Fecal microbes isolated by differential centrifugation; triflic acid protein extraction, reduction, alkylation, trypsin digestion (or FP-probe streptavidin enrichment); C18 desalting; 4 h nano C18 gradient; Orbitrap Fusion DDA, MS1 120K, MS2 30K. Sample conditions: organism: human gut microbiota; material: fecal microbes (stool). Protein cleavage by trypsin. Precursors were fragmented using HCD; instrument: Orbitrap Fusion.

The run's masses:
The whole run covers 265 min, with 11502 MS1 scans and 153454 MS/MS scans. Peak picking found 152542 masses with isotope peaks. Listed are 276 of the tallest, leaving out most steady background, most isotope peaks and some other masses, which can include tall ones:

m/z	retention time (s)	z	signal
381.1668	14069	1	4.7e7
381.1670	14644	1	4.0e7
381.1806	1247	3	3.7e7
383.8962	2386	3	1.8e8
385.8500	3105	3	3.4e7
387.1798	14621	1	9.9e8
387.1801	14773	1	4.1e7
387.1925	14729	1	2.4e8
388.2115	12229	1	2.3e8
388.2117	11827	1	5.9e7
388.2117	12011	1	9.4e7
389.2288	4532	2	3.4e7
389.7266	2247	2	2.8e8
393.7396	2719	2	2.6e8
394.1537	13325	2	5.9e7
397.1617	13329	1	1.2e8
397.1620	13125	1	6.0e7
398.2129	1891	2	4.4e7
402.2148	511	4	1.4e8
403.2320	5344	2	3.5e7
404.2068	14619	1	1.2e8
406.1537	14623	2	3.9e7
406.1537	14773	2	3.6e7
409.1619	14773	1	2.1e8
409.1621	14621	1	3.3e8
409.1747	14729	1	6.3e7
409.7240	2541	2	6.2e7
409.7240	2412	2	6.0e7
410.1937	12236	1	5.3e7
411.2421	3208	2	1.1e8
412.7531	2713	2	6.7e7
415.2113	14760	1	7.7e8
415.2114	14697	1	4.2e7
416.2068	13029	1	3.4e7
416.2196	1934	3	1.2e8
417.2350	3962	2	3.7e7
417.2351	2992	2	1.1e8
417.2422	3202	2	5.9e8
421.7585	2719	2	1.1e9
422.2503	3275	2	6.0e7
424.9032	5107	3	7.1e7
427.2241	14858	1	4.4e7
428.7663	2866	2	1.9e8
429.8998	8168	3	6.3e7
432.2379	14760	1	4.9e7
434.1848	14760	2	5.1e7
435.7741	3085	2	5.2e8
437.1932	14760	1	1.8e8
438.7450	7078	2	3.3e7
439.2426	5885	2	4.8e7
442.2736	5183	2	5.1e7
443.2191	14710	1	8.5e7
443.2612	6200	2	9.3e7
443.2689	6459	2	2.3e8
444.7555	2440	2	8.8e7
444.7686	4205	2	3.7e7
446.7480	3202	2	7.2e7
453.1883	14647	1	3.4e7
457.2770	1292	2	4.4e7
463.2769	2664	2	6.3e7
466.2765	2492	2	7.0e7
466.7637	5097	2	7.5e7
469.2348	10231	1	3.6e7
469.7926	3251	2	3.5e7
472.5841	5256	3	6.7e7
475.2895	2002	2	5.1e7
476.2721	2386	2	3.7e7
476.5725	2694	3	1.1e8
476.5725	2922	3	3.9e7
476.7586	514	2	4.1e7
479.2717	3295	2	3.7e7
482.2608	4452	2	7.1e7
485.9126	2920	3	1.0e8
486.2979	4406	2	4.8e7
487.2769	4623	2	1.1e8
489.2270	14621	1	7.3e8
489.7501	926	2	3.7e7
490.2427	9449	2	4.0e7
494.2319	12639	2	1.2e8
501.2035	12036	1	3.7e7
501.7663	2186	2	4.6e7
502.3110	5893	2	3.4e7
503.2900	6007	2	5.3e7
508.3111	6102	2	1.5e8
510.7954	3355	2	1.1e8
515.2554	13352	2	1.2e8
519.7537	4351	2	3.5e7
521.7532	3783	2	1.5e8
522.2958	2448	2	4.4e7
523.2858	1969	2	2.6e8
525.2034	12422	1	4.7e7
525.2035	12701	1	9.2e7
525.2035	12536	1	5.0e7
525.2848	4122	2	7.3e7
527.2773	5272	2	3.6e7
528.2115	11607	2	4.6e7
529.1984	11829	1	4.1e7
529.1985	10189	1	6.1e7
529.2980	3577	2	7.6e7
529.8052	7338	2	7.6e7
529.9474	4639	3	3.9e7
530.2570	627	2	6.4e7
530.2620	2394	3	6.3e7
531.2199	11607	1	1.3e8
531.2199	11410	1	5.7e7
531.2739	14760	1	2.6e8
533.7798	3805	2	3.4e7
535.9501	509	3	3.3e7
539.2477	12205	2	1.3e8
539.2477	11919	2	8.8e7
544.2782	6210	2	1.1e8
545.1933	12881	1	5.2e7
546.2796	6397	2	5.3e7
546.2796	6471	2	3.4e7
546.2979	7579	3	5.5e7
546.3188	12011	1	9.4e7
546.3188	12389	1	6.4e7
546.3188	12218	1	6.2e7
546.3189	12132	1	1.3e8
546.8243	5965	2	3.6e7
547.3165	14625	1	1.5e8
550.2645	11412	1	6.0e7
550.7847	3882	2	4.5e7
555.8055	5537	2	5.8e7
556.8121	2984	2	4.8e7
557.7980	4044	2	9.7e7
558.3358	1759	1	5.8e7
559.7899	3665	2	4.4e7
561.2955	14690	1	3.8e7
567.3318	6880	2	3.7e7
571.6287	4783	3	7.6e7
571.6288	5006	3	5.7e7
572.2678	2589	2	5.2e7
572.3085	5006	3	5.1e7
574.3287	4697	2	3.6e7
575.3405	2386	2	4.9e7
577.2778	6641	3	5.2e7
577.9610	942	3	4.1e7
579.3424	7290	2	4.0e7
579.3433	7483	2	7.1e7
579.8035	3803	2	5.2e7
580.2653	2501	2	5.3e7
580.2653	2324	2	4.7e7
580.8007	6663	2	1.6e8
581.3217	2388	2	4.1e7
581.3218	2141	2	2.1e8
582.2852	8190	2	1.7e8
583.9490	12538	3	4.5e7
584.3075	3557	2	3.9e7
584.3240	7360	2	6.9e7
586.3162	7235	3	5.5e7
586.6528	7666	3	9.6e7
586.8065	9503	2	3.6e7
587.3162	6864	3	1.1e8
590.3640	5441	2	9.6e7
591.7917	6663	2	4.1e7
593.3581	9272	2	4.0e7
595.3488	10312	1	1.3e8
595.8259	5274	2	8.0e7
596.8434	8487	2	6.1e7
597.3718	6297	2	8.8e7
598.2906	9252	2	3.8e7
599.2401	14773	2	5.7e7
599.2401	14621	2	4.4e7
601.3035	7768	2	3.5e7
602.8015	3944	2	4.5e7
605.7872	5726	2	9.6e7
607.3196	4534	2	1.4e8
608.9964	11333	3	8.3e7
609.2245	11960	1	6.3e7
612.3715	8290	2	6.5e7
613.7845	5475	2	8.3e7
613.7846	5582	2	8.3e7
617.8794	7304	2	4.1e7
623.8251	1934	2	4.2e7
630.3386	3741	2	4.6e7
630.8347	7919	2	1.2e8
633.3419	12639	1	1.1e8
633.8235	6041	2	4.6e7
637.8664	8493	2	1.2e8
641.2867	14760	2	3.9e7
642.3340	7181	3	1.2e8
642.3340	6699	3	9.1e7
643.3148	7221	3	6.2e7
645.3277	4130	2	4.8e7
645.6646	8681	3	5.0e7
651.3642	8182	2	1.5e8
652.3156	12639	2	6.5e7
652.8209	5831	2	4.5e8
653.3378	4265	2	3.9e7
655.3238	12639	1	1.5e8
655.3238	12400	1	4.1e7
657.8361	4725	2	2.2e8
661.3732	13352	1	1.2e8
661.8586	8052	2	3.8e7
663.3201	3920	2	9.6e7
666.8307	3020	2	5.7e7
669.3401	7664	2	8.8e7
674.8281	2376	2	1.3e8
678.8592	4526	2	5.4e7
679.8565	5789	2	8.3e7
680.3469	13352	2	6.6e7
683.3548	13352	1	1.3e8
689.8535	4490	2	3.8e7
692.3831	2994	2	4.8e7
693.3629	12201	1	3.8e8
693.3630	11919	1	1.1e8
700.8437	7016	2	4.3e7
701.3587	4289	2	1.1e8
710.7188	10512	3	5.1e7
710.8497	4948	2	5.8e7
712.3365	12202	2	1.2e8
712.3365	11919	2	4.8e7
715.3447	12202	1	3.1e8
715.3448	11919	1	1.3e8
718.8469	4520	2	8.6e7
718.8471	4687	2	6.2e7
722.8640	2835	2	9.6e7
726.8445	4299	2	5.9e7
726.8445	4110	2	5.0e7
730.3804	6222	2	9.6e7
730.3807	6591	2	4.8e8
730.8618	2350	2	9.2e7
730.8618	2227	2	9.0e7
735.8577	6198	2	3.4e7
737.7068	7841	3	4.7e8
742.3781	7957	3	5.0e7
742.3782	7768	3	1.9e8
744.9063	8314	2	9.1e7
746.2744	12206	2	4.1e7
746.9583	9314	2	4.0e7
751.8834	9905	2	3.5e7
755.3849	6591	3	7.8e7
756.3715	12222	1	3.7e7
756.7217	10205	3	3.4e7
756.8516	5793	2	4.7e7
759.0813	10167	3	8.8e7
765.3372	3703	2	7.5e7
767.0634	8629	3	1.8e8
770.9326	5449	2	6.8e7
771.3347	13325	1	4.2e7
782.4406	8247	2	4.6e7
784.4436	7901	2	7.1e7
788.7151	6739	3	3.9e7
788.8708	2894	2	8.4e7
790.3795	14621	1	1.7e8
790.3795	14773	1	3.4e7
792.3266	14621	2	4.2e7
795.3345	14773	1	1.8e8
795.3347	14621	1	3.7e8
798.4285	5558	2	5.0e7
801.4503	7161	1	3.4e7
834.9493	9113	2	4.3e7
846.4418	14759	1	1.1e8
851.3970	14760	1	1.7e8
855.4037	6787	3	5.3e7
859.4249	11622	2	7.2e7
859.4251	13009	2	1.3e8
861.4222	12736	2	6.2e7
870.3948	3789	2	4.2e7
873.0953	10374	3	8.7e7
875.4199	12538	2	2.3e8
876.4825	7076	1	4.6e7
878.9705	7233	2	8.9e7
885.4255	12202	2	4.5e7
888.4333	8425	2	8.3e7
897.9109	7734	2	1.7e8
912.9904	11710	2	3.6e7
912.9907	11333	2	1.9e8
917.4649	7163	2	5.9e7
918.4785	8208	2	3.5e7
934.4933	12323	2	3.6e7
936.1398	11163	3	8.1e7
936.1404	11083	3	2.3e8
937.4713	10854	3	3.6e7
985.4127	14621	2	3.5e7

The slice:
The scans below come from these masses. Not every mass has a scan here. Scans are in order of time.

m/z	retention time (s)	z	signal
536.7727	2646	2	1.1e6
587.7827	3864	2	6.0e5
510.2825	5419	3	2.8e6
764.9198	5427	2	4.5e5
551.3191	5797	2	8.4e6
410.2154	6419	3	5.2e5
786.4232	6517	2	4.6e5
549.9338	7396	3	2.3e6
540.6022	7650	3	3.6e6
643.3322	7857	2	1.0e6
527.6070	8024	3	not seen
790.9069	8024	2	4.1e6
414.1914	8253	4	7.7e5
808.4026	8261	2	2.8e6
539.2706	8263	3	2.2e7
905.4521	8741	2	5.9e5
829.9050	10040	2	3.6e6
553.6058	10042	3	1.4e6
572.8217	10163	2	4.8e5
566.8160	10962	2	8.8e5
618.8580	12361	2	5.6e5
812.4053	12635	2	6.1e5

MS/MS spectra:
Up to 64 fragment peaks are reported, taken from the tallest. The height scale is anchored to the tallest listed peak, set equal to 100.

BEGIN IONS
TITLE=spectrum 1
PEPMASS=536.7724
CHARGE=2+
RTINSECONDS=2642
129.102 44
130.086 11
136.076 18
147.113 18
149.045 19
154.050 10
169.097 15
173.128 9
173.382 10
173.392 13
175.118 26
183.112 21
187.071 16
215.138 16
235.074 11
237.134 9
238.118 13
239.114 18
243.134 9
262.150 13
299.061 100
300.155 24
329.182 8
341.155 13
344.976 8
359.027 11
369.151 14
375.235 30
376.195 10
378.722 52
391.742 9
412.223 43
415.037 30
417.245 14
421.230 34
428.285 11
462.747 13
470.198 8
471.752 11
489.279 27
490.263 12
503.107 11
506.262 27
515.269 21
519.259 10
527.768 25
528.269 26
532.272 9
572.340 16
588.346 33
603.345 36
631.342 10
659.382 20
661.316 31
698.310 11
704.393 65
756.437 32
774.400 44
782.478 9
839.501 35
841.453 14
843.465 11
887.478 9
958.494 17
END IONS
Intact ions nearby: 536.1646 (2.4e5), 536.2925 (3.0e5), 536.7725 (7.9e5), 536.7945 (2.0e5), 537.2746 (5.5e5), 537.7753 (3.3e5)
Proposed peptide: (+43.01)-STHTLDLSR
Reliability: high, 85%
Labelled peaks:
175.12 → y1
262.15 → y2
375.24 → y3
490.26 → y4
603.35 → y5
704.39 → y6
841.45 → y7
421.23 → y7^2
471.75 → y8^2
369.15 → b3
470.20 → b4
698.31 → b6
412.22 → y7-H2O^2
462.75 → y8-H2O^2
341.16 → a3
527.77 → precursor-H2O^2
528.27 → precursor-H2O^2 isotope

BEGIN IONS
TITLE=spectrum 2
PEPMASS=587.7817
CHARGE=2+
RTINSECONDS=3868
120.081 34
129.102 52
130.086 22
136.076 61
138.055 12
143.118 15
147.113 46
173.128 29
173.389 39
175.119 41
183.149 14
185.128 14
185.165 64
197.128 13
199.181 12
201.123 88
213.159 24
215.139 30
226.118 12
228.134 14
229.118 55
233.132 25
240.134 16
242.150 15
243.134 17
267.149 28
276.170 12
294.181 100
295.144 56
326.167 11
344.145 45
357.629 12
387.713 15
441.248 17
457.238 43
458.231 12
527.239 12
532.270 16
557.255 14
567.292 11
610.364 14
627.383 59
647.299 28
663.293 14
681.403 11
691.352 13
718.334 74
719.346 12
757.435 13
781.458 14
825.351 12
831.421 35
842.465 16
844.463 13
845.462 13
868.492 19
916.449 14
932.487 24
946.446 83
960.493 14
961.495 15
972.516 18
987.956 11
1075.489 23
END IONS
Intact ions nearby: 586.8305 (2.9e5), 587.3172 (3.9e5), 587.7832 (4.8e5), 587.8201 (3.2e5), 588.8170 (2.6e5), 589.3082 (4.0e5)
Proposed peptide: VEDLADEVER
Reliability: very high, 99%
Labelled peaks:
175.12 → y1
532.27 → y4
647.30 → y5
718.33 → y6
831.42 → y7
946.45 → y8
1075.49 → y9
229.12 → b2
344.15 → b3
201.12 → a2

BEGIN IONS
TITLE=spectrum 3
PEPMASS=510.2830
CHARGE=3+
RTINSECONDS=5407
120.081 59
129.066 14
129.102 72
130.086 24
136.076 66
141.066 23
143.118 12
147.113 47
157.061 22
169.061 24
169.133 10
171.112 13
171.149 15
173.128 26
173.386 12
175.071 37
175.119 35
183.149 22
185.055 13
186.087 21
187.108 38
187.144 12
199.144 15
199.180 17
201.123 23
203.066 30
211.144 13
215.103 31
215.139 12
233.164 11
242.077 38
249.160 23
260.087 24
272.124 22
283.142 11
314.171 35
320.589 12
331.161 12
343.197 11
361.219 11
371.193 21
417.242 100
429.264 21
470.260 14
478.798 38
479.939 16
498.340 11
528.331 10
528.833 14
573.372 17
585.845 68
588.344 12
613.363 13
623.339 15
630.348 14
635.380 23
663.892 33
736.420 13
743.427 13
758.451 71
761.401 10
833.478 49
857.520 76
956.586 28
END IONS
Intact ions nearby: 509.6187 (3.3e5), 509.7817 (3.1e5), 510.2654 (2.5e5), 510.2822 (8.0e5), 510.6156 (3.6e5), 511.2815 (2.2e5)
Proposed peptide: DSGVDVVVGLRPTSK
Reliability: very high, 99%
Labelled peaks:
147.11 → y1
588.34 → y5
758.45 → y7
857.52 → y8
429.26 → y8^2
956.59 → y9
478.80 → y9^2
528.33 → y10^2
585.85 → y11^2
635.38 → y12^2
663.89 → y13^2
203.07 → b2
260.09 → b3
129.10 → y1-H2O
130.09 → y1-NH3
185.06 → b2-H2O
242.08 → b3-H2O
175.07 → a2
272.12 → internal-GVD
314.17 → internal-VDV
371.19 → internal-GVDV
528.83 → y10^2 isotope

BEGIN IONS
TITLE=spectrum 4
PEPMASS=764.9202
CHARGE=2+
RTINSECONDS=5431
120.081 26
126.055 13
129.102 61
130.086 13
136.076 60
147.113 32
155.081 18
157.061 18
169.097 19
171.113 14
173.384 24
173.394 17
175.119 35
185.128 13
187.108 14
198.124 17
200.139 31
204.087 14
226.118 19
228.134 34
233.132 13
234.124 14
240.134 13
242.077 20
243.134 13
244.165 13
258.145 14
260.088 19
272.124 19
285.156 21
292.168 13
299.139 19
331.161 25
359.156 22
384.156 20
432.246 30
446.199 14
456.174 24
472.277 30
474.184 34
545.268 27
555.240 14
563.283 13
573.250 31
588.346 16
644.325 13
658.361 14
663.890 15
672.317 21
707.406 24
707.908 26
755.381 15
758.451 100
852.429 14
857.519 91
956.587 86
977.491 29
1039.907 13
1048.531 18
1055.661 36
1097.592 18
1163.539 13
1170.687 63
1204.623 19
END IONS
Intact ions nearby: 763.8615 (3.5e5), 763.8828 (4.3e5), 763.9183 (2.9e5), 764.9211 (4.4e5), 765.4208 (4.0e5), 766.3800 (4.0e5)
Same neutral mass as scan 3, at another charge and at about the same time. The peaks in common include scan 3's b3, y1, y5, y7, y8, y9 and y13^2.
Proposed peptide: DSGVDVVVGLRPTSK
Reliability: very high, 99%
Labelled peaks:
147.11 → y1
432.25 → y4
588.35 → y5
758.45 → y7
857.52 → y8
956.59 → y9
1055.66 → y10
1170.69 → y11
663.89 → y13^2
707.41 → y14^2
260.09 → b3
359.16 → b4
474.18 → b5
573.25 → b6
672.32 → b7
1097.59 → b11
129.10 → y1-H2O
130.09 → y1-NH3
242.08 → b3-H2O
456.17 → b5-H2O
555.24 → b6-H2O
331.16 → a4
644.33 → a7
171.11 → internal-GL
272.12 → internal-GVD
707.91 → y14^2 isotope

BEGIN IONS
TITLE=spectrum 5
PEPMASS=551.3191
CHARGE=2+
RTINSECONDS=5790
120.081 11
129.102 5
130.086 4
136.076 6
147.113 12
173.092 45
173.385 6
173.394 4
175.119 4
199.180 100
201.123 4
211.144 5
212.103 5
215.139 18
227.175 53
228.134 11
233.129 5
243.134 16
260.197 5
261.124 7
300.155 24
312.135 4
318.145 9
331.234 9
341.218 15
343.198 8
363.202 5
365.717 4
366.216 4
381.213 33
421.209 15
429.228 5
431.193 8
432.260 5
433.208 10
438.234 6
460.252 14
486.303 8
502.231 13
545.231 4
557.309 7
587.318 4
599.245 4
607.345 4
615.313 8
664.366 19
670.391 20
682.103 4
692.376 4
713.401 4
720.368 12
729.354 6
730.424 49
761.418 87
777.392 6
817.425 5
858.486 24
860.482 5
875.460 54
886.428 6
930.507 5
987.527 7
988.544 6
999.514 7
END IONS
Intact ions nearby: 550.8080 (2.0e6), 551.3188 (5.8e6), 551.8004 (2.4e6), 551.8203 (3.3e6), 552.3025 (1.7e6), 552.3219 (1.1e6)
Proposed peptide: LLNPGFEAIK
Reliability: very high, 99%
Labelled peaks:
147.11 → y1
260.20 → y2
331.23 → y3
607.35 → y5
664.37 → y6
761.42 → y7
381.21 → y7^2
875.46 → y8
438.23 → y8^2
988.54 → y9
227.18 → b2
341.22 → b3
129.10 → y1-H2O
130.09 → y1-NH3
429.23 → y8-H2O^2
199.18 → a2
212.10 → internal-NP
228.13 → internal-LN
431.19 → internal-PGFE
502.23 → internal-PGFEA
615.31 → internal-PGFEAI
120.08 → immonium F

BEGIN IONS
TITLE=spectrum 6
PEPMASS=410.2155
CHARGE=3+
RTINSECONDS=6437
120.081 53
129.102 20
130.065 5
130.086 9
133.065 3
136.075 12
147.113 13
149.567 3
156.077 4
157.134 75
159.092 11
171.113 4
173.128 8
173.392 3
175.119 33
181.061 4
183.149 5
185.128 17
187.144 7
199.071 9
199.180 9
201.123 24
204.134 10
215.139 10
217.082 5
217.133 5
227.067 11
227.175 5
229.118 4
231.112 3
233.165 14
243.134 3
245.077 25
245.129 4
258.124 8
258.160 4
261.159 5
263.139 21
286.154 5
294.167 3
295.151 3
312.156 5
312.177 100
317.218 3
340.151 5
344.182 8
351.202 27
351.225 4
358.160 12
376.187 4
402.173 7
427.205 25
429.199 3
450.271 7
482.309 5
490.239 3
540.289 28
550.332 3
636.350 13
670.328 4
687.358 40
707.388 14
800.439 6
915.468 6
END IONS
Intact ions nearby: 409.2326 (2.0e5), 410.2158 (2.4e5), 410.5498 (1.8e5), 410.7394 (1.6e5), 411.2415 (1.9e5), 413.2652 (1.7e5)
Proposed peptide: ALEDIFIDHR
Reliability: very high, 99%
Labelled peaks:
175.12 → y1
312.18 → y2
427.21 → y3
540.29 → y4
687.36 → y5
344.18 → y5^2
800.44 → y6
915.47 → y7
185.13 → b2
429.20 → b4
294.17 → y2-H2O
295.15 → y2-NH3
670.33 → y5-NH3
157.13 → a2
201.12 → internal-DI-CO
215.14 → internal-LE-CO
217.08 → internal-ED-CO
227.07 → internal-ED-H2O
229.12 → internal-DI
233.17 → internal-IF-CO
243.13 → internal-LE
245.08 → internal-ED
261.16 → internal-IF
340.15 → internal-LED-H2O
358.16 → internal-LED
376.19 → internal-DIF
120.08 → immonium F

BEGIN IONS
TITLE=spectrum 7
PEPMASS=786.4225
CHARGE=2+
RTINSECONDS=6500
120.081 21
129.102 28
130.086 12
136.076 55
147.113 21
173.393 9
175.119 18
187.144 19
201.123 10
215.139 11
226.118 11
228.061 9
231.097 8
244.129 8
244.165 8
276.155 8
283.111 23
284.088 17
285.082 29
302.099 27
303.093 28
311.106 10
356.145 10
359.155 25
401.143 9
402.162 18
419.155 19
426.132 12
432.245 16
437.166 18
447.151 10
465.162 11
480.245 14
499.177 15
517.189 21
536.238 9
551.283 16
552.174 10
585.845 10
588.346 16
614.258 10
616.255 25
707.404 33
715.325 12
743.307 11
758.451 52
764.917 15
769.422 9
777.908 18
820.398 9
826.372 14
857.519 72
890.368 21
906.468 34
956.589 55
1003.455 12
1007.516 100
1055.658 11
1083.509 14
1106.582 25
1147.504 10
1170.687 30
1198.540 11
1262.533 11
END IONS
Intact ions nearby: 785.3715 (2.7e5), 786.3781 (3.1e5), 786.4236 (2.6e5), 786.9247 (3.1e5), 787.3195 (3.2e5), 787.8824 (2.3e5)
Compared with scan 3, the neutral mass is about 43.00 Da heavier. Recurring here: that scan's y1, y5, y7, y8, y9 and y11^2. Shifted by that mass: that scan's b3 to 303.09.
Proposed peptide: (+43.01)-DSGVDVVVGLRPTSK
Reliability: high, 85%
Labelled peaks:
147.11 → y1
432.25 → y4
588.35 → y5
758.45 → y7
857.52 → y8
956.59 → y9
1055.66 → y10
1170.69 → y11
585.85 → y11^2
707.40 → y14^2
303.09 → b3
402.16 → b4
517.19 → b5
616.26 → b6
715.33 → b7
129.10 → y1-H2O
130.09 → y1-NH3
228.06 → b2-H2O
285.08 → b3-H2O
499.18 → b5-H2O
777.91 → precursor-NH3^2
226.12 → internal-SGV-H2O
244.13 → internal-SGV
359.16 → internal-SGVD

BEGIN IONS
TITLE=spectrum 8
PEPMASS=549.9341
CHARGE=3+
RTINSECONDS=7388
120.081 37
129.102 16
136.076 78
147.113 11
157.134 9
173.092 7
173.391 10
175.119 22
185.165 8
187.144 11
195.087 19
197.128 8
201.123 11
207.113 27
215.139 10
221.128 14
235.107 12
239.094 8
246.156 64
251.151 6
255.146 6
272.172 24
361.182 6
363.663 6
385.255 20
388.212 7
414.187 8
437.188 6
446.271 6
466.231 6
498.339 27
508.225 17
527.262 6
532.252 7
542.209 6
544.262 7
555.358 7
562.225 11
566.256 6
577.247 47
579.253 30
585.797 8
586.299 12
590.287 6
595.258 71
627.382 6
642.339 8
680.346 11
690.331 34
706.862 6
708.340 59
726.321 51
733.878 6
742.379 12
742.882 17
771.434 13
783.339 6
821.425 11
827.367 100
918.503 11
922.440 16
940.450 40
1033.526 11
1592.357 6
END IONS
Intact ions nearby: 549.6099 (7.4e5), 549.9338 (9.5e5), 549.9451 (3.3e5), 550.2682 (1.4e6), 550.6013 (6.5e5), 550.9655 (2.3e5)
Proposed peptide: GHGAGGASILTFW(+31.99)DAR
Reliability: high, 90%
Labelled peaks:
175.12 → y1
246.16 → y2
361.18 → y3
579.25 → y4
726.32 → y5
363.66 → y5^2
827.37 → y6
414.19 → y6^2
940.45 → y7
466.23 → y13^3
195.09 → b2
437.19 → b6
508.23 → b7
595.26 → b8
708.34 → b9
821.43 → b10
562.23 → y4-NH3
922.44 → y7-H2O
577.25 → b8-H2O
690.33 → b9-H2O
680.35 → a9
544.26 → precursor-NH3^3
187.14 → internal-LT-CO
197.13 → internal-LT-H2O
201.12 → internal-SI
215.14 → internal-LT
120.08 → immonium F

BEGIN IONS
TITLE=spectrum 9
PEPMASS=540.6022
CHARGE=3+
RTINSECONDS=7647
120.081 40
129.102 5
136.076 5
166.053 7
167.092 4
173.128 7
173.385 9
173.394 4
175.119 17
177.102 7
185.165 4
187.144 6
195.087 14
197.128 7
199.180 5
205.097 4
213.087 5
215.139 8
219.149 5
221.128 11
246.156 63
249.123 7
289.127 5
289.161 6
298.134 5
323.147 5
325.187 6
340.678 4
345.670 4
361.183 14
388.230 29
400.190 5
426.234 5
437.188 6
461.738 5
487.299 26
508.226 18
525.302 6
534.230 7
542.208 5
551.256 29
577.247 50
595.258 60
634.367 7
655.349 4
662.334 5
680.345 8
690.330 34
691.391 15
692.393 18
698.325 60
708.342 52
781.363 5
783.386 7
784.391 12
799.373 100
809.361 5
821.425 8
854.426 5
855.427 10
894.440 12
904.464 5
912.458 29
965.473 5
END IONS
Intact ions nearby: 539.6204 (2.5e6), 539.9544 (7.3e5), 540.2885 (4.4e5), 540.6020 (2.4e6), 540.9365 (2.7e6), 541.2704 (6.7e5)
Compared with scan 8, this peptide measures about 28.00 Da lighter. Shared peaks include that scan's b6, b7, b8, b9, b10, y1, y2 and y3. Moved by the same mass, divided by the ion's charge: that scan's y4 to 551.26, y5 to 698.33, y6 to 799.37, y6^2 to 400.19, y7 to 912.46.
Proposed peptide: GHGAGGASILTFW(+3.99)DAR
Reliability: high, 90%
Labelled peaks:
175.12 → y1
246.16 → y2
361.18 → y3
551.26 → y4
698.33 → y5
799.37 → y6
400.19 → y6^2
912.46 → y7
195.09 → b2
323.15 → b4
437.19 → b6
508.23 → b7
595.26 → b8
298.13 → b8^2
708.34 → b9
821.43 → b10
461.74 → b11^2
534.23 → y4-NH3
781.36 → y6-H2O
894.44 → y7-H2O
577.25 → b8-H2O
289.13 → b8-H2O^2
690.33 → b9-H2O
345.67 → b9-H2O^2
904.46 → b11-H2O
167.09 → a2
680.35 → a9
187.14 → internal-LT-CO
197.13 → internal-LT-H2O
215.14 → internal-LT
221.13 → internal-TF-CO
249.12 → internal-TF
120.08 → immonium F

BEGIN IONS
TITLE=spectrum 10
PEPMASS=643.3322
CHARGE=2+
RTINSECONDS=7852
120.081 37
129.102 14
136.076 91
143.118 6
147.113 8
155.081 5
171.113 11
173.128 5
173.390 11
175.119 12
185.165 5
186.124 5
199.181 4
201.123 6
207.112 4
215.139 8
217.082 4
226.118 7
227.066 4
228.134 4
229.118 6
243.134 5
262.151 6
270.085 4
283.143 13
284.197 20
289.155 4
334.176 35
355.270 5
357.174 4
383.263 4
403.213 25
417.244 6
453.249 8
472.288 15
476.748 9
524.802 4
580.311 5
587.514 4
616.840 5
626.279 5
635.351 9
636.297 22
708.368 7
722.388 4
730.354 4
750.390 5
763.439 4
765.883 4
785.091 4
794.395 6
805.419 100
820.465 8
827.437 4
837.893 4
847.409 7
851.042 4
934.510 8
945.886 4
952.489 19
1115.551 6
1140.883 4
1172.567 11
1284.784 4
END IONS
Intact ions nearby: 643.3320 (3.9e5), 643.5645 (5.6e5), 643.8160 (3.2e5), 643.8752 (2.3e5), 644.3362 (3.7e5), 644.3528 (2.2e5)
Proposed peptide: LGYFPQYLER
Reliability: very high, 99%
Labelled peaks:
175.12 → y1
417.24 → y3
580.31 → y4
708.37 → y5
805.42 → y6
403.21 → y6^2
952.49 → y7
476.75 → y7^2
1115.55 → y8
1172.57 → y9
171.11 → b2
334.18 → b3
143.12 → a2
215.14 → internal-LE-CO
226.12 → internal-PQ
243.13 → internal-LE
120.08 → immonium F
136.08 → immonium Y

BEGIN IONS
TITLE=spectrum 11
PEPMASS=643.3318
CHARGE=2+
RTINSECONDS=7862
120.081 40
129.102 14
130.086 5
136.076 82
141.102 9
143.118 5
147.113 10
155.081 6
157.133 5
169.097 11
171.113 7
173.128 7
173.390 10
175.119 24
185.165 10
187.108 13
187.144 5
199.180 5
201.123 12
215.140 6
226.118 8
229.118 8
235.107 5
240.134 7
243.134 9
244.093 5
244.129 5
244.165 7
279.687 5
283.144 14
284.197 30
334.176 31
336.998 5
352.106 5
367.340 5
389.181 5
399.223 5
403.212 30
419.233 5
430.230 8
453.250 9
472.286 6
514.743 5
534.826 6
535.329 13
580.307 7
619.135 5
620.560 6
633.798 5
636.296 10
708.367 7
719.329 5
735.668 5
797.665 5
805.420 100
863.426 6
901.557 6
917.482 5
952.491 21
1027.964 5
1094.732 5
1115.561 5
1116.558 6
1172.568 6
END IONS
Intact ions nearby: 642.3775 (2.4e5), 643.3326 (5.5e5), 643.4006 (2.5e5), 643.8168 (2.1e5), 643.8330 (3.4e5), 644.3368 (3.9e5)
The same precursor as scan 10 and at about the same time. Recurring here: scan 10's y1, y4, y5, y6, y6^2, y7, y8 and y9.
Proposed peptide: LGYFPQYLER
Reliability: very high, 99%
Labelled peaks:
175.12 → y1
580.31 → y4
708.37 → y5
805.42 → y6
403.21 → y6^2
952.49 → y7
1115.56 → y8
1172.57 → y9
171.11 → b2
334.18 → b3
143.12 → a2
215.14 → internal-LE-CO
226.12 → internal-PQ
243.13 → internal-LE
389.18 → internal-PQY
120.08 → immonium F
136.08 → immonium Y
1116.56 → y8 isotope

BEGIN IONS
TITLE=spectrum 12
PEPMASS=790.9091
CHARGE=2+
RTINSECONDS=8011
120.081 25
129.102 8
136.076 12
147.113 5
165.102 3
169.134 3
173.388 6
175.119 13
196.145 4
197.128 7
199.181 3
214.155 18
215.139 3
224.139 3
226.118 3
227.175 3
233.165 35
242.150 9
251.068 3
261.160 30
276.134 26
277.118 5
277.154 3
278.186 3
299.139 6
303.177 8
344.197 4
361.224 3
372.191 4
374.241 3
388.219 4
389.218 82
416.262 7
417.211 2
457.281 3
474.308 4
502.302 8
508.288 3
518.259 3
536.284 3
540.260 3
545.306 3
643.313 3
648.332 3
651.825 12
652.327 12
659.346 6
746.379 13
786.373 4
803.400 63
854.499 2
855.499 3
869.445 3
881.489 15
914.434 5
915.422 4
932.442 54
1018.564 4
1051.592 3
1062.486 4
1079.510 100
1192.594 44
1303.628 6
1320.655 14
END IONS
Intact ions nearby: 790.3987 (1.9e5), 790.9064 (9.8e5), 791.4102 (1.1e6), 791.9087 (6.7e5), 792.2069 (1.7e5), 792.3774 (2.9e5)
Proposed peptide: IFQIFEGSNEIQR
Reliability: very high, 99%
Labelled peaks:
175.12 → y1
303.18 → y2
416.26 → y3
545.31 → y4
659.35 → y5
746.38 → y6
803.40 → y7
932.44 → y8
1079.51 → y9
540.26 → y9^2
1192.59 → y10
1320.66 → y11
261.16 → b2
389.22 → b3
502.30 → b4
786.37 → y7-NH3
914.43 → y8-H2O
915.42 → y8-NH3
1062.49 → y9-NH3
1303.63 → y11-NH3
651.83 → y11-H2O^2
372.19 → b3-NH3
233.17 → a2
361.22 → a3
474.31 → a4
214.16 → internal-QI-CO
242.15 → internal-QI
276.13 → internal-FQ
277.12 → internal-FE
518.26 → internal-QIFE
536.28 → internal-FQIF
120.08 → immonium F
652.33 → y11-H2O^2 isotope

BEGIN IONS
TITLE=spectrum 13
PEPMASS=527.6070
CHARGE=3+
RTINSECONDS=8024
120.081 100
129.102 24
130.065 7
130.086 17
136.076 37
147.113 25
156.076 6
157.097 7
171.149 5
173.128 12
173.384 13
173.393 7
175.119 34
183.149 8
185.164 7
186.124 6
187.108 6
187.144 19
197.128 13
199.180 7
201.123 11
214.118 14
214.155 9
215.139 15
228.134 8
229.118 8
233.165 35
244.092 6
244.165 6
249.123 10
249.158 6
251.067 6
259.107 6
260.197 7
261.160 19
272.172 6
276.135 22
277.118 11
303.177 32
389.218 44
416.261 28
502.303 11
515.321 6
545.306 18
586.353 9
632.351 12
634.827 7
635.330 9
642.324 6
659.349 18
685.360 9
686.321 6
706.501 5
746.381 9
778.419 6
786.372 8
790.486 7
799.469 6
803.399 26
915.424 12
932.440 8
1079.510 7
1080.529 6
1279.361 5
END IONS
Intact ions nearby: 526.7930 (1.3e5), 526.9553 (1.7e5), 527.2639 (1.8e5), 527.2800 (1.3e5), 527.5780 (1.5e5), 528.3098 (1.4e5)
Same neutral mass as scan 12, in a different charge state and at about the same time. Recurring here: that scan's y2, y3, y4, y5, y6, y7, y8 and y9.
Proposed peptide: IFQIFEGSNEIQR
Reliability: very high, 99%
Labelled peaks:
175.12 → y1
303.18 → y2
416.26 → y3
545.31 → y4
659.35 → y5
746.38 → y6
803.40 → y7
932.44 → y8
1079.51 → y9
261.16 → b2
389.22 → b3
502.30 → b4
778.42 → b6
642.32 → y5-NH3
786.37 → y7-NH3
915.42 → y8-NH3
632.35 → b5-NH3
233.17 → a2
244.09 → internal-NE
249.12 → internal-FE-CO
259.11 → internal-FE-H2O
276.14 → internal-FQ
277.12 → internal-FE
120.08 → immonium F

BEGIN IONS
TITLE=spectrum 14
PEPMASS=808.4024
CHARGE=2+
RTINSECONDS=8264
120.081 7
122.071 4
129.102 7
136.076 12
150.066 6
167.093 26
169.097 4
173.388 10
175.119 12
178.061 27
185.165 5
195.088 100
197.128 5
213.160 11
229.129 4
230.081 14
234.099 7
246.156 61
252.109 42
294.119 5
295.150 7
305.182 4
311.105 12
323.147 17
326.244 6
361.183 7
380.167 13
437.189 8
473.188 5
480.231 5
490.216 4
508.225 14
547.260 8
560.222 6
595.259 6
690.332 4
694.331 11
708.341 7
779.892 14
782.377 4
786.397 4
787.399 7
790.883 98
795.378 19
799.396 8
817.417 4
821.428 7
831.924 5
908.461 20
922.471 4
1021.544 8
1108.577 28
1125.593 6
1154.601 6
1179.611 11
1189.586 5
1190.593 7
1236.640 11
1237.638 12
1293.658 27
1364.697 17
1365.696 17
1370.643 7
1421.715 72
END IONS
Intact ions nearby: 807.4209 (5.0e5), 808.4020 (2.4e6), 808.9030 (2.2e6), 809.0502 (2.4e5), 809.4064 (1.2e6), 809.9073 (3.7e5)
Relative to scan 9, the neutral mass is about 3.99 Da lighter. The peaks in common include that scan's b6, b7, b8, b9, b10, y1, y2 and y3. Moved by the same mass: that scan's y4 to 547.26, y5 to 694.33, y6 to 795.38, y7 to 908.46.
Proposed peptide: GHGAGGASILTFWDAR
Reliability: very high, 99%
Labelled peaks:
175.12 → y1
246.16 → y2
361.18 → y3
547.26 → y4
694.33 → y5
795.38 → y6
908.46 → y7
1021.54 → y8
1108.58 → y9
1179.61 → y10
1236.64 → y11
1293.66 → y12
1364.70 → y13
1421.72 → y14
779.89 → y15^2
195.09 → b2
252.11 → b3
323.15 → b4
380.17 → b5
437.19 → b6
508.23 → b7
595.26 → b8
708.34 → b9
821.43 → b10
922.47 → b11
1370.64 → b14
229.13 → y2-NH3
234.10 → b3-H2O
490.22 → b7-H2O
690.33 → b9-H2O
167.09 → a2
295.15 → a4
480.23 → a7
799.40 → precursor-H2O^2
120.08 → immonium F
1237.64 → y11 isotope
1365.70 → y13 isotope

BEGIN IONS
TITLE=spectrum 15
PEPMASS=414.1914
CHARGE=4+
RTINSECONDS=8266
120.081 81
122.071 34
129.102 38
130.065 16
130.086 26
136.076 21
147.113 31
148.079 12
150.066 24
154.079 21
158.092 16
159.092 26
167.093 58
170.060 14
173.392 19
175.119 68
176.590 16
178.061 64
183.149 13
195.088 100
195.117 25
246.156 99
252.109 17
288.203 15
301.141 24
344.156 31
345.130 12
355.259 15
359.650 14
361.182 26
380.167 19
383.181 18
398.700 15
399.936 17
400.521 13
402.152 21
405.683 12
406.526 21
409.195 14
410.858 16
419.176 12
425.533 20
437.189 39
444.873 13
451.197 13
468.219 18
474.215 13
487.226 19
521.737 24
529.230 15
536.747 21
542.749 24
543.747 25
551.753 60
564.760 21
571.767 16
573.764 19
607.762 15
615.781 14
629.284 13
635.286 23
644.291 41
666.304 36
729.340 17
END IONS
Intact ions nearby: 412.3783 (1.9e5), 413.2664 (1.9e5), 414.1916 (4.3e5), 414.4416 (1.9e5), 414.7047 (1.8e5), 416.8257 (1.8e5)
Relative to scan 14, this peptide measures about 37.95 Da heavier. The peaks in common include that scan's b2, b3, b5, b6, y1 and y2.
Proposed peptide: GHGAGGASILTFWDAR with a calcium ion in place of two protons (+37.947 Da); the site is not settled
Reliability: high, 90%
Labelled peaks:
175.12 → y1
246.16 → y2
573.76 → y9^2
666.30 → y12^2
399.94 → y15^4
195.09 → b2
252.11 → b3
380.17 → b5
437.19 → b6
158.09 → y1-NH3
521.74 → y8-NH3^2
564.76 → y9-H2O^2
629.28 → y11-NH3^2
419.18 → b6-H2O
167.09 → a2
409.20 → a6
120.08 → immonium F
159.09 → immonium W

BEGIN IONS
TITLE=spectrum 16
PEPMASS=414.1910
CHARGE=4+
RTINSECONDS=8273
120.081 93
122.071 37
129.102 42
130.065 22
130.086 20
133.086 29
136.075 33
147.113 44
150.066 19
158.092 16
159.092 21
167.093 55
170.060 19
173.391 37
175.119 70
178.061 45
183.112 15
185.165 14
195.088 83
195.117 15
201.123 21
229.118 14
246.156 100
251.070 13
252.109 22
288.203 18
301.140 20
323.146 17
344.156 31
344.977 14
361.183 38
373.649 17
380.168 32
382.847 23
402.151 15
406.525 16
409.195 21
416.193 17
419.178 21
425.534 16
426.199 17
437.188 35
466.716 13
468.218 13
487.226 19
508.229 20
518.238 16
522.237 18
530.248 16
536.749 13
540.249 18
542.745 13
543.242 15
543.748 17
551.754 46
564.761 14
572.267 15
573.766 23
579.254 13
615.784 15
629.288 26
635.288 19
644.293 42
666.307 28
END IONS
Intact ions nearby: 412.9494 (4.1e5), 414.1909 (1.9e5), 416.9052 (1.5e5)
The same neutral mass and time as scan 15, whose b2, b3, b5, b6, y2, y9^2 and y12^2 are here too. So it is probably the same peptide, although on its own this scan gives no match.
Proposed peptide: no peptide assigned

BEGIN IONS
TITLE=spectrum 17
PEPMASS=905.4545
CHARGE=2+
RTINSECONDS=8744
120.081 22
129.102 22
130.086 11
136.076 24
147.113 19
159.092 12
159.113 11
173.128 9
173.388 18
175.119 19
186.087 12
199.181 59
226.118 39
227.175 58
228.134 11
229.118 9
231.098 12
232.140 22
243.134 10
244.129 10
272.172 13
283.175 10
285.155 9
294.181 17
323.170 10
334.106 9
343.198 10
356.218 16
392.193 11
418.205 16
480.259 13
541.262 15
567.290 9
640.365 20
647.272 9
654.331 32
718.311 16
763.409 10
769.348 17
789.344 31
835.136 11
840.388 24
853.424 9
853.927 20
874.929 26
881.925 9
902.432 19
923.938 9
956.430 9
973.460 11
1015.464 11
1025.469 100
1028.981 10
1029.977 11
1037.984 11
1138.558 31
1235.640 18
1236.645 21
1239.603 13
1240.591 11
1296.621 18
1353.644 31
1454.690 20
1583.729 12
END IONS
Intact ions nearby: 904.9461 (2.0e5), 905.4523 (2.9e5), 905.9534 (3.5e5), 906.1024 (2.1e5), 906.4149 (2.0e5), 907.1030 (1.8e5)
Proposed peptide: LLETGGTIGQADSSWFK
Reliability: very high, 99%
Labelled peaks:
147.11 → y1
294.18 → y2
480.26 → y3
567.29 → y4
654.33 → y5
769.35 → y6
840.39 → y7
1025.47 → y9
1138.56 → y10
1239.60 → y11
1296.62 → y12
1353.64 → y13
1454.69 → y14
1583.73 → y15
227.18 → b2
356.22 → b3
129.10 → y1-H2O
130.09 → y1-NH3
199.18 → a2
186.09 → internal-GQ
231.10 → internal-ET
243.13 → internal-LE
120.08 → immonium F
159.09 → immonium W

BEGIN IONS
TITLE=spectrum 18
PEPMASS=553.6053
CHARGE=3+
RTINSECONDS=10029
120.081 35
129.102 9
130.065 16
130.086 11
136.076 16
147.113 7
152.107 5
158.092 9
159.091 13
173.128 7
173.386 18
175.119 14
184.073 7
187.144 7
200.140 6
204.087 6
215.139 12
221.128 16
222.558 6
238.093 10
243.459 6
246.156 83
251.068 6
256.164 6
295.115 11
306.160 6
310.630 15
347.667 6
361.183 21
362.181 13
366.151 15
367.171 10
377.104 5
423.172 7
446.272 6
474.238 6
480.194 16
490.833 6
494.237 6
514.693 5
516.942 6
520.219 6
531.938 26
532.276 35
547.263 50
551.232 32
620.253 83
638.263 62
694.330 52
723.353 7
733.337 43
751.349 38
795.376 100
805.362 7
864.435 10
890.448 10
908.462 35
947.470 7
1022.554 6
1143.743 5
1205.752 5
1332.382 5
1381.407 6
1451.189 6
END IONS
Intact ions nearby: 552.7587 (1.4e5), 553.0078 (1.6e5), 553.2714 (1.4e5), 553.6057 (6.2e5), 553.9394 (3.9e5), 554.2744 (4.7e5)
Compared with scan 14, this peptide measures about 43.00 Da heavier. Recurring here: that scan's y1, y2, y3, y4, y5, y6 and y7. Shifted by that mass: scan 14's b2 to 238.09, b3 to 295.12, b4 to 366.15, b5 to 423.17, b6 to 480.19.
Proposed peptide: (+43.01)-GHGAGGASILTFWDAR
Reliability: high, 85%
Labelled peaks:
175.12 → y1
246.16 → y2
361.18 → y3
547.26 → y4
694.33 → y5
347.67 → y5^2
795.38 → y6
908.46 → y7
238.09 → b2
295.12 → b3
366.15 → b4
423.17 → b5
480.19 → b6
551.23 → b7
638.26 → b8
751.35 → b9
864.44 → b10
158.09 → y1-NH3
890.45 → y7-H2O
620.25 → b8-H2O
310.63 → b8-H2O^2
733.34 → b9-H2O
367.17 → b9-H2O^2
947.47 → b11-H2O
474.24 → b11-H2O^2
723.35 → a9
187.14 → internal-LT-CO
215.14 → internal-LT
520.22 → internal-FWDA
120.08 → immonium F
159.09 → immonium W

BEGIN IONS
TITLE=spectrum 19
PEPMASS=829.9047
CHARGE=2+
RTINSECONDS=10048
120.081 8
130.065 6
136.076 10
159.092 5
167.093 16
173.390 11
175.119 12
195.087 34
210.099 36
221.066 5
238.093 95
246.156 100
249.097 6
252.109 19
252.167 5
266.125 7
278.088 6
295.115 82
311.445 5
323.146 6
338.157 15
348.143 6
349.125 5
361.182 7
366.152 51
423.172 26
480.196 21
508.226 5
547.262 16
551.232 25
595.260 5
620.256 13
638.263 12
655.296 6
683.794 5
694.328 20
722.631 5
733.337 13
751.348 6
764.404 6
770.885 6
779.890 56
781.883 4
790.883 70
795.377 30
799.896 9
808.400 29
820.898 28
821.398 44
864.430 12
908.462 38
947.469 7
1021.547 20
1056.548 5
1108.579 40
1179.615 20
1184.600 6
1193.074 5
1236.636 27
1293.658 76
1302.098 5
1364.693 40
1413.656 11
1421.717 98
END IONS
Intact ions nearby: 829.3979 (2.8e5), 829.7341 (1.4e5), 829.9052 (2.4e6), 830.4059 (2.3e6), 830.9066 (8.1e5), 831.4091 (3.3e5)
The same neutral mass as scan 18, at another charge and at about the same time. Shared peaks include that scan's b10, y1, y2, y3, y4, y5, y6 and y7.
Proposed peptide: (+43.01)-GHGAGGASILTFWDAR
Reliability: high, 90%
Labelled peaks:
175.12 → y1
246.16 → y2
361.18 → y3
547.26 → y4
694.33 → y5
795.38 → y6
908.46 → y7
1021.55 → y8
1108.58 → y9
1179.62 → y10
1236.64 → y11
1293.66 → y12
1364.69 → y13
1421.72 → y14
779.89 → y15^2
238.09 → b2
295.12 → b3
366.15 → b4
423.17 → b5
480.20 → b6
551.23 → b7
638.26 → b8
751.35 → b9
864.43 → b10
1413.66 → b14
770.89 → y15-H2O^2
348.14 → b4-H2O
620.26 → b8-H2O
733.34 → b9-H2O
947.47 → b11-H2O
210.10 → a2
338.16 → a4
820.90 → precursor-H2O^2
821.40 → precursor-NH3^2
167.09 → internal-HG-CO
195.09 → internal-HG
266.13 → internal-HGA
323.15 → internal-HGAG
120.08 → immonium F
159.09 → immonium W

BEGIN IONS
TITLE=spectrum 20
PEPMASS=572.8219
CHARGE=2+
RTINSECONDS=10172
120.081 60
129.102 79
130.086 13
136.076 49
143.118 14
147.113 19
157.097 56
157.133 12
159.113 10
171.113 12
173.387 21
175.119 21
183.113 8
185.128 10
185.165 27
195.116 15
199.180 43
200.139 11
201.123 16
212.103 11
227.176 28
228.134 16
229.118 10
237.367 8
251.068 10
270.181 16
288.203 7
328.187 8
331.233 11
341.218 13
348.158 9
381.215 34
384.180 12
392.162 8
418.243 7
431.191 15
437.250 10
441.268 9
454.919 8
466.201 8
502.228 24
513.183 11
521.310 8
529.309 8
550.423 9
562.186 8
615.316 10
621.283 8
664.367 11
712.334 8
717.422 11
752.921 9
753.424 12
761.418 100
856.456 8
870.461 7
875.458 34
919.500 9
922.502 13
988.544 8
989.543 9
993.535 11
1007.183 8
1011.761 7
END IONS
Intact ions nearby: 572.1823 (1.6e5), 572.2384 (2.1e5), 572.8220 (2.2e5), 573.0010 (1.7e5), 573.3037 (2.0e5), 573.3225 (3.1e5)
Against scan 5, the neutral mass is about 43.01 Da heavier. The peaks in common include scan 5's y1, y3, y6, y7, y7^2, y8 and y9. Moved by the same mass: that scan's b2 to 270.18.
Proposed peptide: (+43.01)-LLNPGFEAIK
Reliability: high, 85%
Labelled peaks:
147.11 → y1
331.23 → y3
664.37 → y6
761.42 → y7
381.22 → y7^2
875.46 → y8
988.54 → y9
157.10 → b1
270.18 → b2
130.09 → y1-NH3
129.10 → a1
157.13 → internal-AI-CO
185.13 → internal-AI
200.14 → internal-LN-CO
212.10 → internal-NP
228.13 → internal-LN
348.16 → internal-FEA
431.19 → internal-PGFE
502.23 → internal-PGFEA
615.32 → internal-PGFEAI
120.08 → immonium F
989.54 → y9 isotope

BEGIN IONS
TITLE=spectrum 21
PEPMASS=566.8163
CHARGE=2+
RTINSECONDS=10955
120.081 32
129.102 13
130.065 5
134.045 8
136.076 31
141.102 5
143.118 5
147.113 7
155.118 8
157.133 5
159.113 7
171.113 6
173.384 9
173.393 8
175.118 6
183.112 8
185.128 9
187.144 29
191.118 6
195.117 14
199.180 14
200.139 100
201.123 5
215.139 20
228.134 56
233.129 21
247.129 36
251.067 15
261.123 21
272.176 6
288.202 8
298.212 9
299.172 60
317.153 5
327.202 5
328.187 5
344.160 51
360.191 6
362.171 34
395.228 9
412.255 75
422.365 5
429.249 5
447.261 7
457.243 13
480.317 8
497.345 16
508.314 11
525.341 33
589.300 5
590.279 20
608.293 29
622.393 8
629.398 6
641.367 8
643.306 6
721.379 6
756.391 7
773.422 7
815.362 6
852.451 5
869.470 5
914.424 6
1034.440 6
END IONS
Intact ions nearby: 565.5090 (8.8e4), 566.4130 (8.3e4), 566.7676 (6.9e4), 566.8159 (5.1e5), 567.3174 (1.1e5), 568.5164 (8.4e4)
Proposed peptide: NIALLPYTLD
Reliability: very high, 99%
Labelled peaks:
134.05 → y1
247.13 → y2
608.29 → y5
721.38 → y6
228.13 → b2
299.17 → b3
412.26 → b4
525.34 → b5
622.39 → b6
590.28 → y5-H2O
395.23 → b4-NH3
508.31 → b5-NH3
869.47 → b8-NH3
200.14 → a2
497.35 → a5
157.13 → internal-IA-CO
185.13 → internal-IA
187.14 → internal-TL-CO
215.14 → internal-TL
233.13 → internal-PY-CO
261.12 → internal-PY
298.21 → internal-IAL
344.16 → internal-PYT-H2O
362.17 → internal-PYT
136.08 → immonium Y

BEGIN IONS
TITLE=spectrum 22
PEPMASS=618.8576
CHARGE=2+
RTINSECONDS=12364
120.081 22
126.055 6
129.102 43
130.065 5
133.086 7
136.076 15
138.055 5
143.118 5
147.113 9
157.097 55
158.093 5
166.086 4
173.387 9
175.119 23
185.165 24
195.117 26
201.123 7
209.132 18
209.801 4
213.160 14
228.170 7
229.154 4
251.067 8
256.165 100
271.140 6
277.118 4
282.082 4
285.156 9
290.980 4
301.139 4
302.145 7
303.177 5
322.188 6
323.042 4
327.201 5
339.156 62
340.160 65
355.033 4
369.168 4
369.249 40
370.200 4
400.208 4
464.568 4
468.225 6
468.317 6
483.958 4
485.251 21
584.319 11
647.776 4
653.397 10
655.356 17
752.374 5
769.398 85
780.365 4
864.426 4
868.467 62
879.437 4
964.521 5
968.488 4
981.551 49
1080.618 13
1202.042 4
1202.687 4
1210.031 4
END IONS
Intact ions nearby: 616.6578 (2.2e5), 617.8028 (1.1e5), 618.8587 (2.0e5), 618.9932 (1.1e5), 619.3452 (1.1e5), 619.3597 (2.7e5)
Proposed peptide: (+43.01)-LVLVNAVYFR
Reliability: high, 90%
Labelled peaks:
175.12 → y1
322.19 → y2
485.25 → y3
584.32 → y4
655.36 → y5
769.40 → y6
868.47 → y7
981.55 → y8
1080.62 → y9
157.10 → b1
256.17 → b2
369.25 → b3
468.32 → b4
653.40 → b6
158.09 → y1-NH3
468.23 → y3-NH3
752.37 → y6-NH3
964.52 → y8-NH3
129.10 → a1
228.17 → a2
185.17 → internal-VL-CO
213.16 → internal-VL
285.16 → internal-VNA
327.20 → internal-LVN
120.08 → immonium F
136.08 → immonium Y

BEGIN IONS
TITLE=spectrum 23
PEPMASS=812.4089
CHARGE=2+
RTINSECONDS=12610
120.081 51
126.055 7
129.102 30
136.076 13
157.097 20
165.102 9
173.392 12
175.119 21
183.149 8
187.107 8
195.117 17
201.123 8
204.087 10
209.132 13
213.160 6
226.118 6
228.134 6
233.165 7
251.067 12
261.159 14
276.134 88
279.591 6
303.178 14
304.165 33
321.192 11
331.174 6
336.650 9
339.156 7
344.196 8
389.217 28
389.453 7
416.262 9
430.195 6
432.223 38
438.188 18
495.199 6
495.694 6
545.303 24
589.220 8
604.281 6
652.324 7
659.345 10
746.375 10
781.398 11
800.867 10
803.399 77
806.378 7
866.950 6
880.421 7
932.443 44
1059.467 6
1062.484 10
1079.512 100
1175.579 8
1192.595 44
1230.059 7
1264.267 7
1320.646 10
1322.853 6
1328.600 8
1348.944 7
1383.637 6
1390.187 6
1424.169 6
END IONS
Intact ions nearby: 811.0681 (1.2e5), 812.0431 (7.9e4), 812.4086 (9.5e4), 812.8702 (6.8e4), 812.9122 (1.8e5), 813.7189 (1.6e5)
Relative to scan 12, the neutral mass is about 43.00 Da heavier. Shared peaks include that scan's y2, y3, y5, y6, y7, y8, y10 and y11. Shifted by that mass: that scan's b2 to 304.17, b3 to 432.22, b4 to 545.30.
Proposed peptide: (+43.01)-IFQIFEGSNEIQR
Reliability: high, 90%
Labelled peaks:
175.12 → y1
303.18 → y2
416.26 → y3
659.35 → y5
746.38 → y6
803.40 → y7
932.44 → y8
1192.60 → y10
1320.65 → y11
157.10 → b1
304.17 → b2
432.22 → b3
545.30 → b4
1079.51 → b9
1175.58 → y10-NH3
652.32 → y11-NH3^2
1062.48 → b9-NH3
129.10 → a1
233.17 → internal-IF-CO
261.16 → internal-IF
276.13 → internal-FQ
389.22 → internal-FQI
120.08 → immonium F

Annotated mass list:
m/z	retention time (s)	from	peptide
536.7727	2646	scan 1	(+43.01)-STHTLDLSR
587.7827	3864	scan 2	VEDLADEVER
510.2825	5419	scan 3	DSGVDVVVGLRPTSK
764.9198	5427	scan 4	DSGVDVVVGLRPTSK
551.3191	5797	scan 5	LLNPGFEAIK
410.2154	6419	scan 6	ALEDIFIDHR
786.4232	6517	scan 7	(+43.01)-DSGVDVVVGLRPTSK
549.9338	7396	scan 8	GHGAGGASILTFW(+31.99)DAR
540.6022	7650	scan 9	GHGAGGASILTFW(+3.99)DAR
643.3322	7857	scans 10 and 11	LGYFPQYLER
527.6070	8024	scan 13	IFQIFEGSNEIQR
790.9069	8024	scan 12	IFQIFEGSNEIQR
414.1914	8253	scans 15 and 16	GHGAGGASILTFWDAR + a calcium ion in place of two protons (+37.947 Da) (site open)
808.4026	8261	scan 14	GHGAGGASILTFWDAR
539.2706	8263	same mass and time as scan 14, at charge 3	GHGAGGASILTFWDAR
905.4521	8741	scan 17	LLETGGTIGQADSSWFK
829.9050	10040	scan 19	(+43.01)-GHGAGGASILTFWDAR
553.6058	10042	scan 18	(+43.01)-GHGAGGASILTFWDAR
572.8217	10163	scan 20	(+43.01)-LLNPGFEAIK
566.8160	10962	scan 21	NIALLPYTLD
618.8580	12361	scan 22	(+43.01)-LVLVNAVYFR
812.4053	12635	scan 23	(+43.01)-IFQIFEGSNEIQR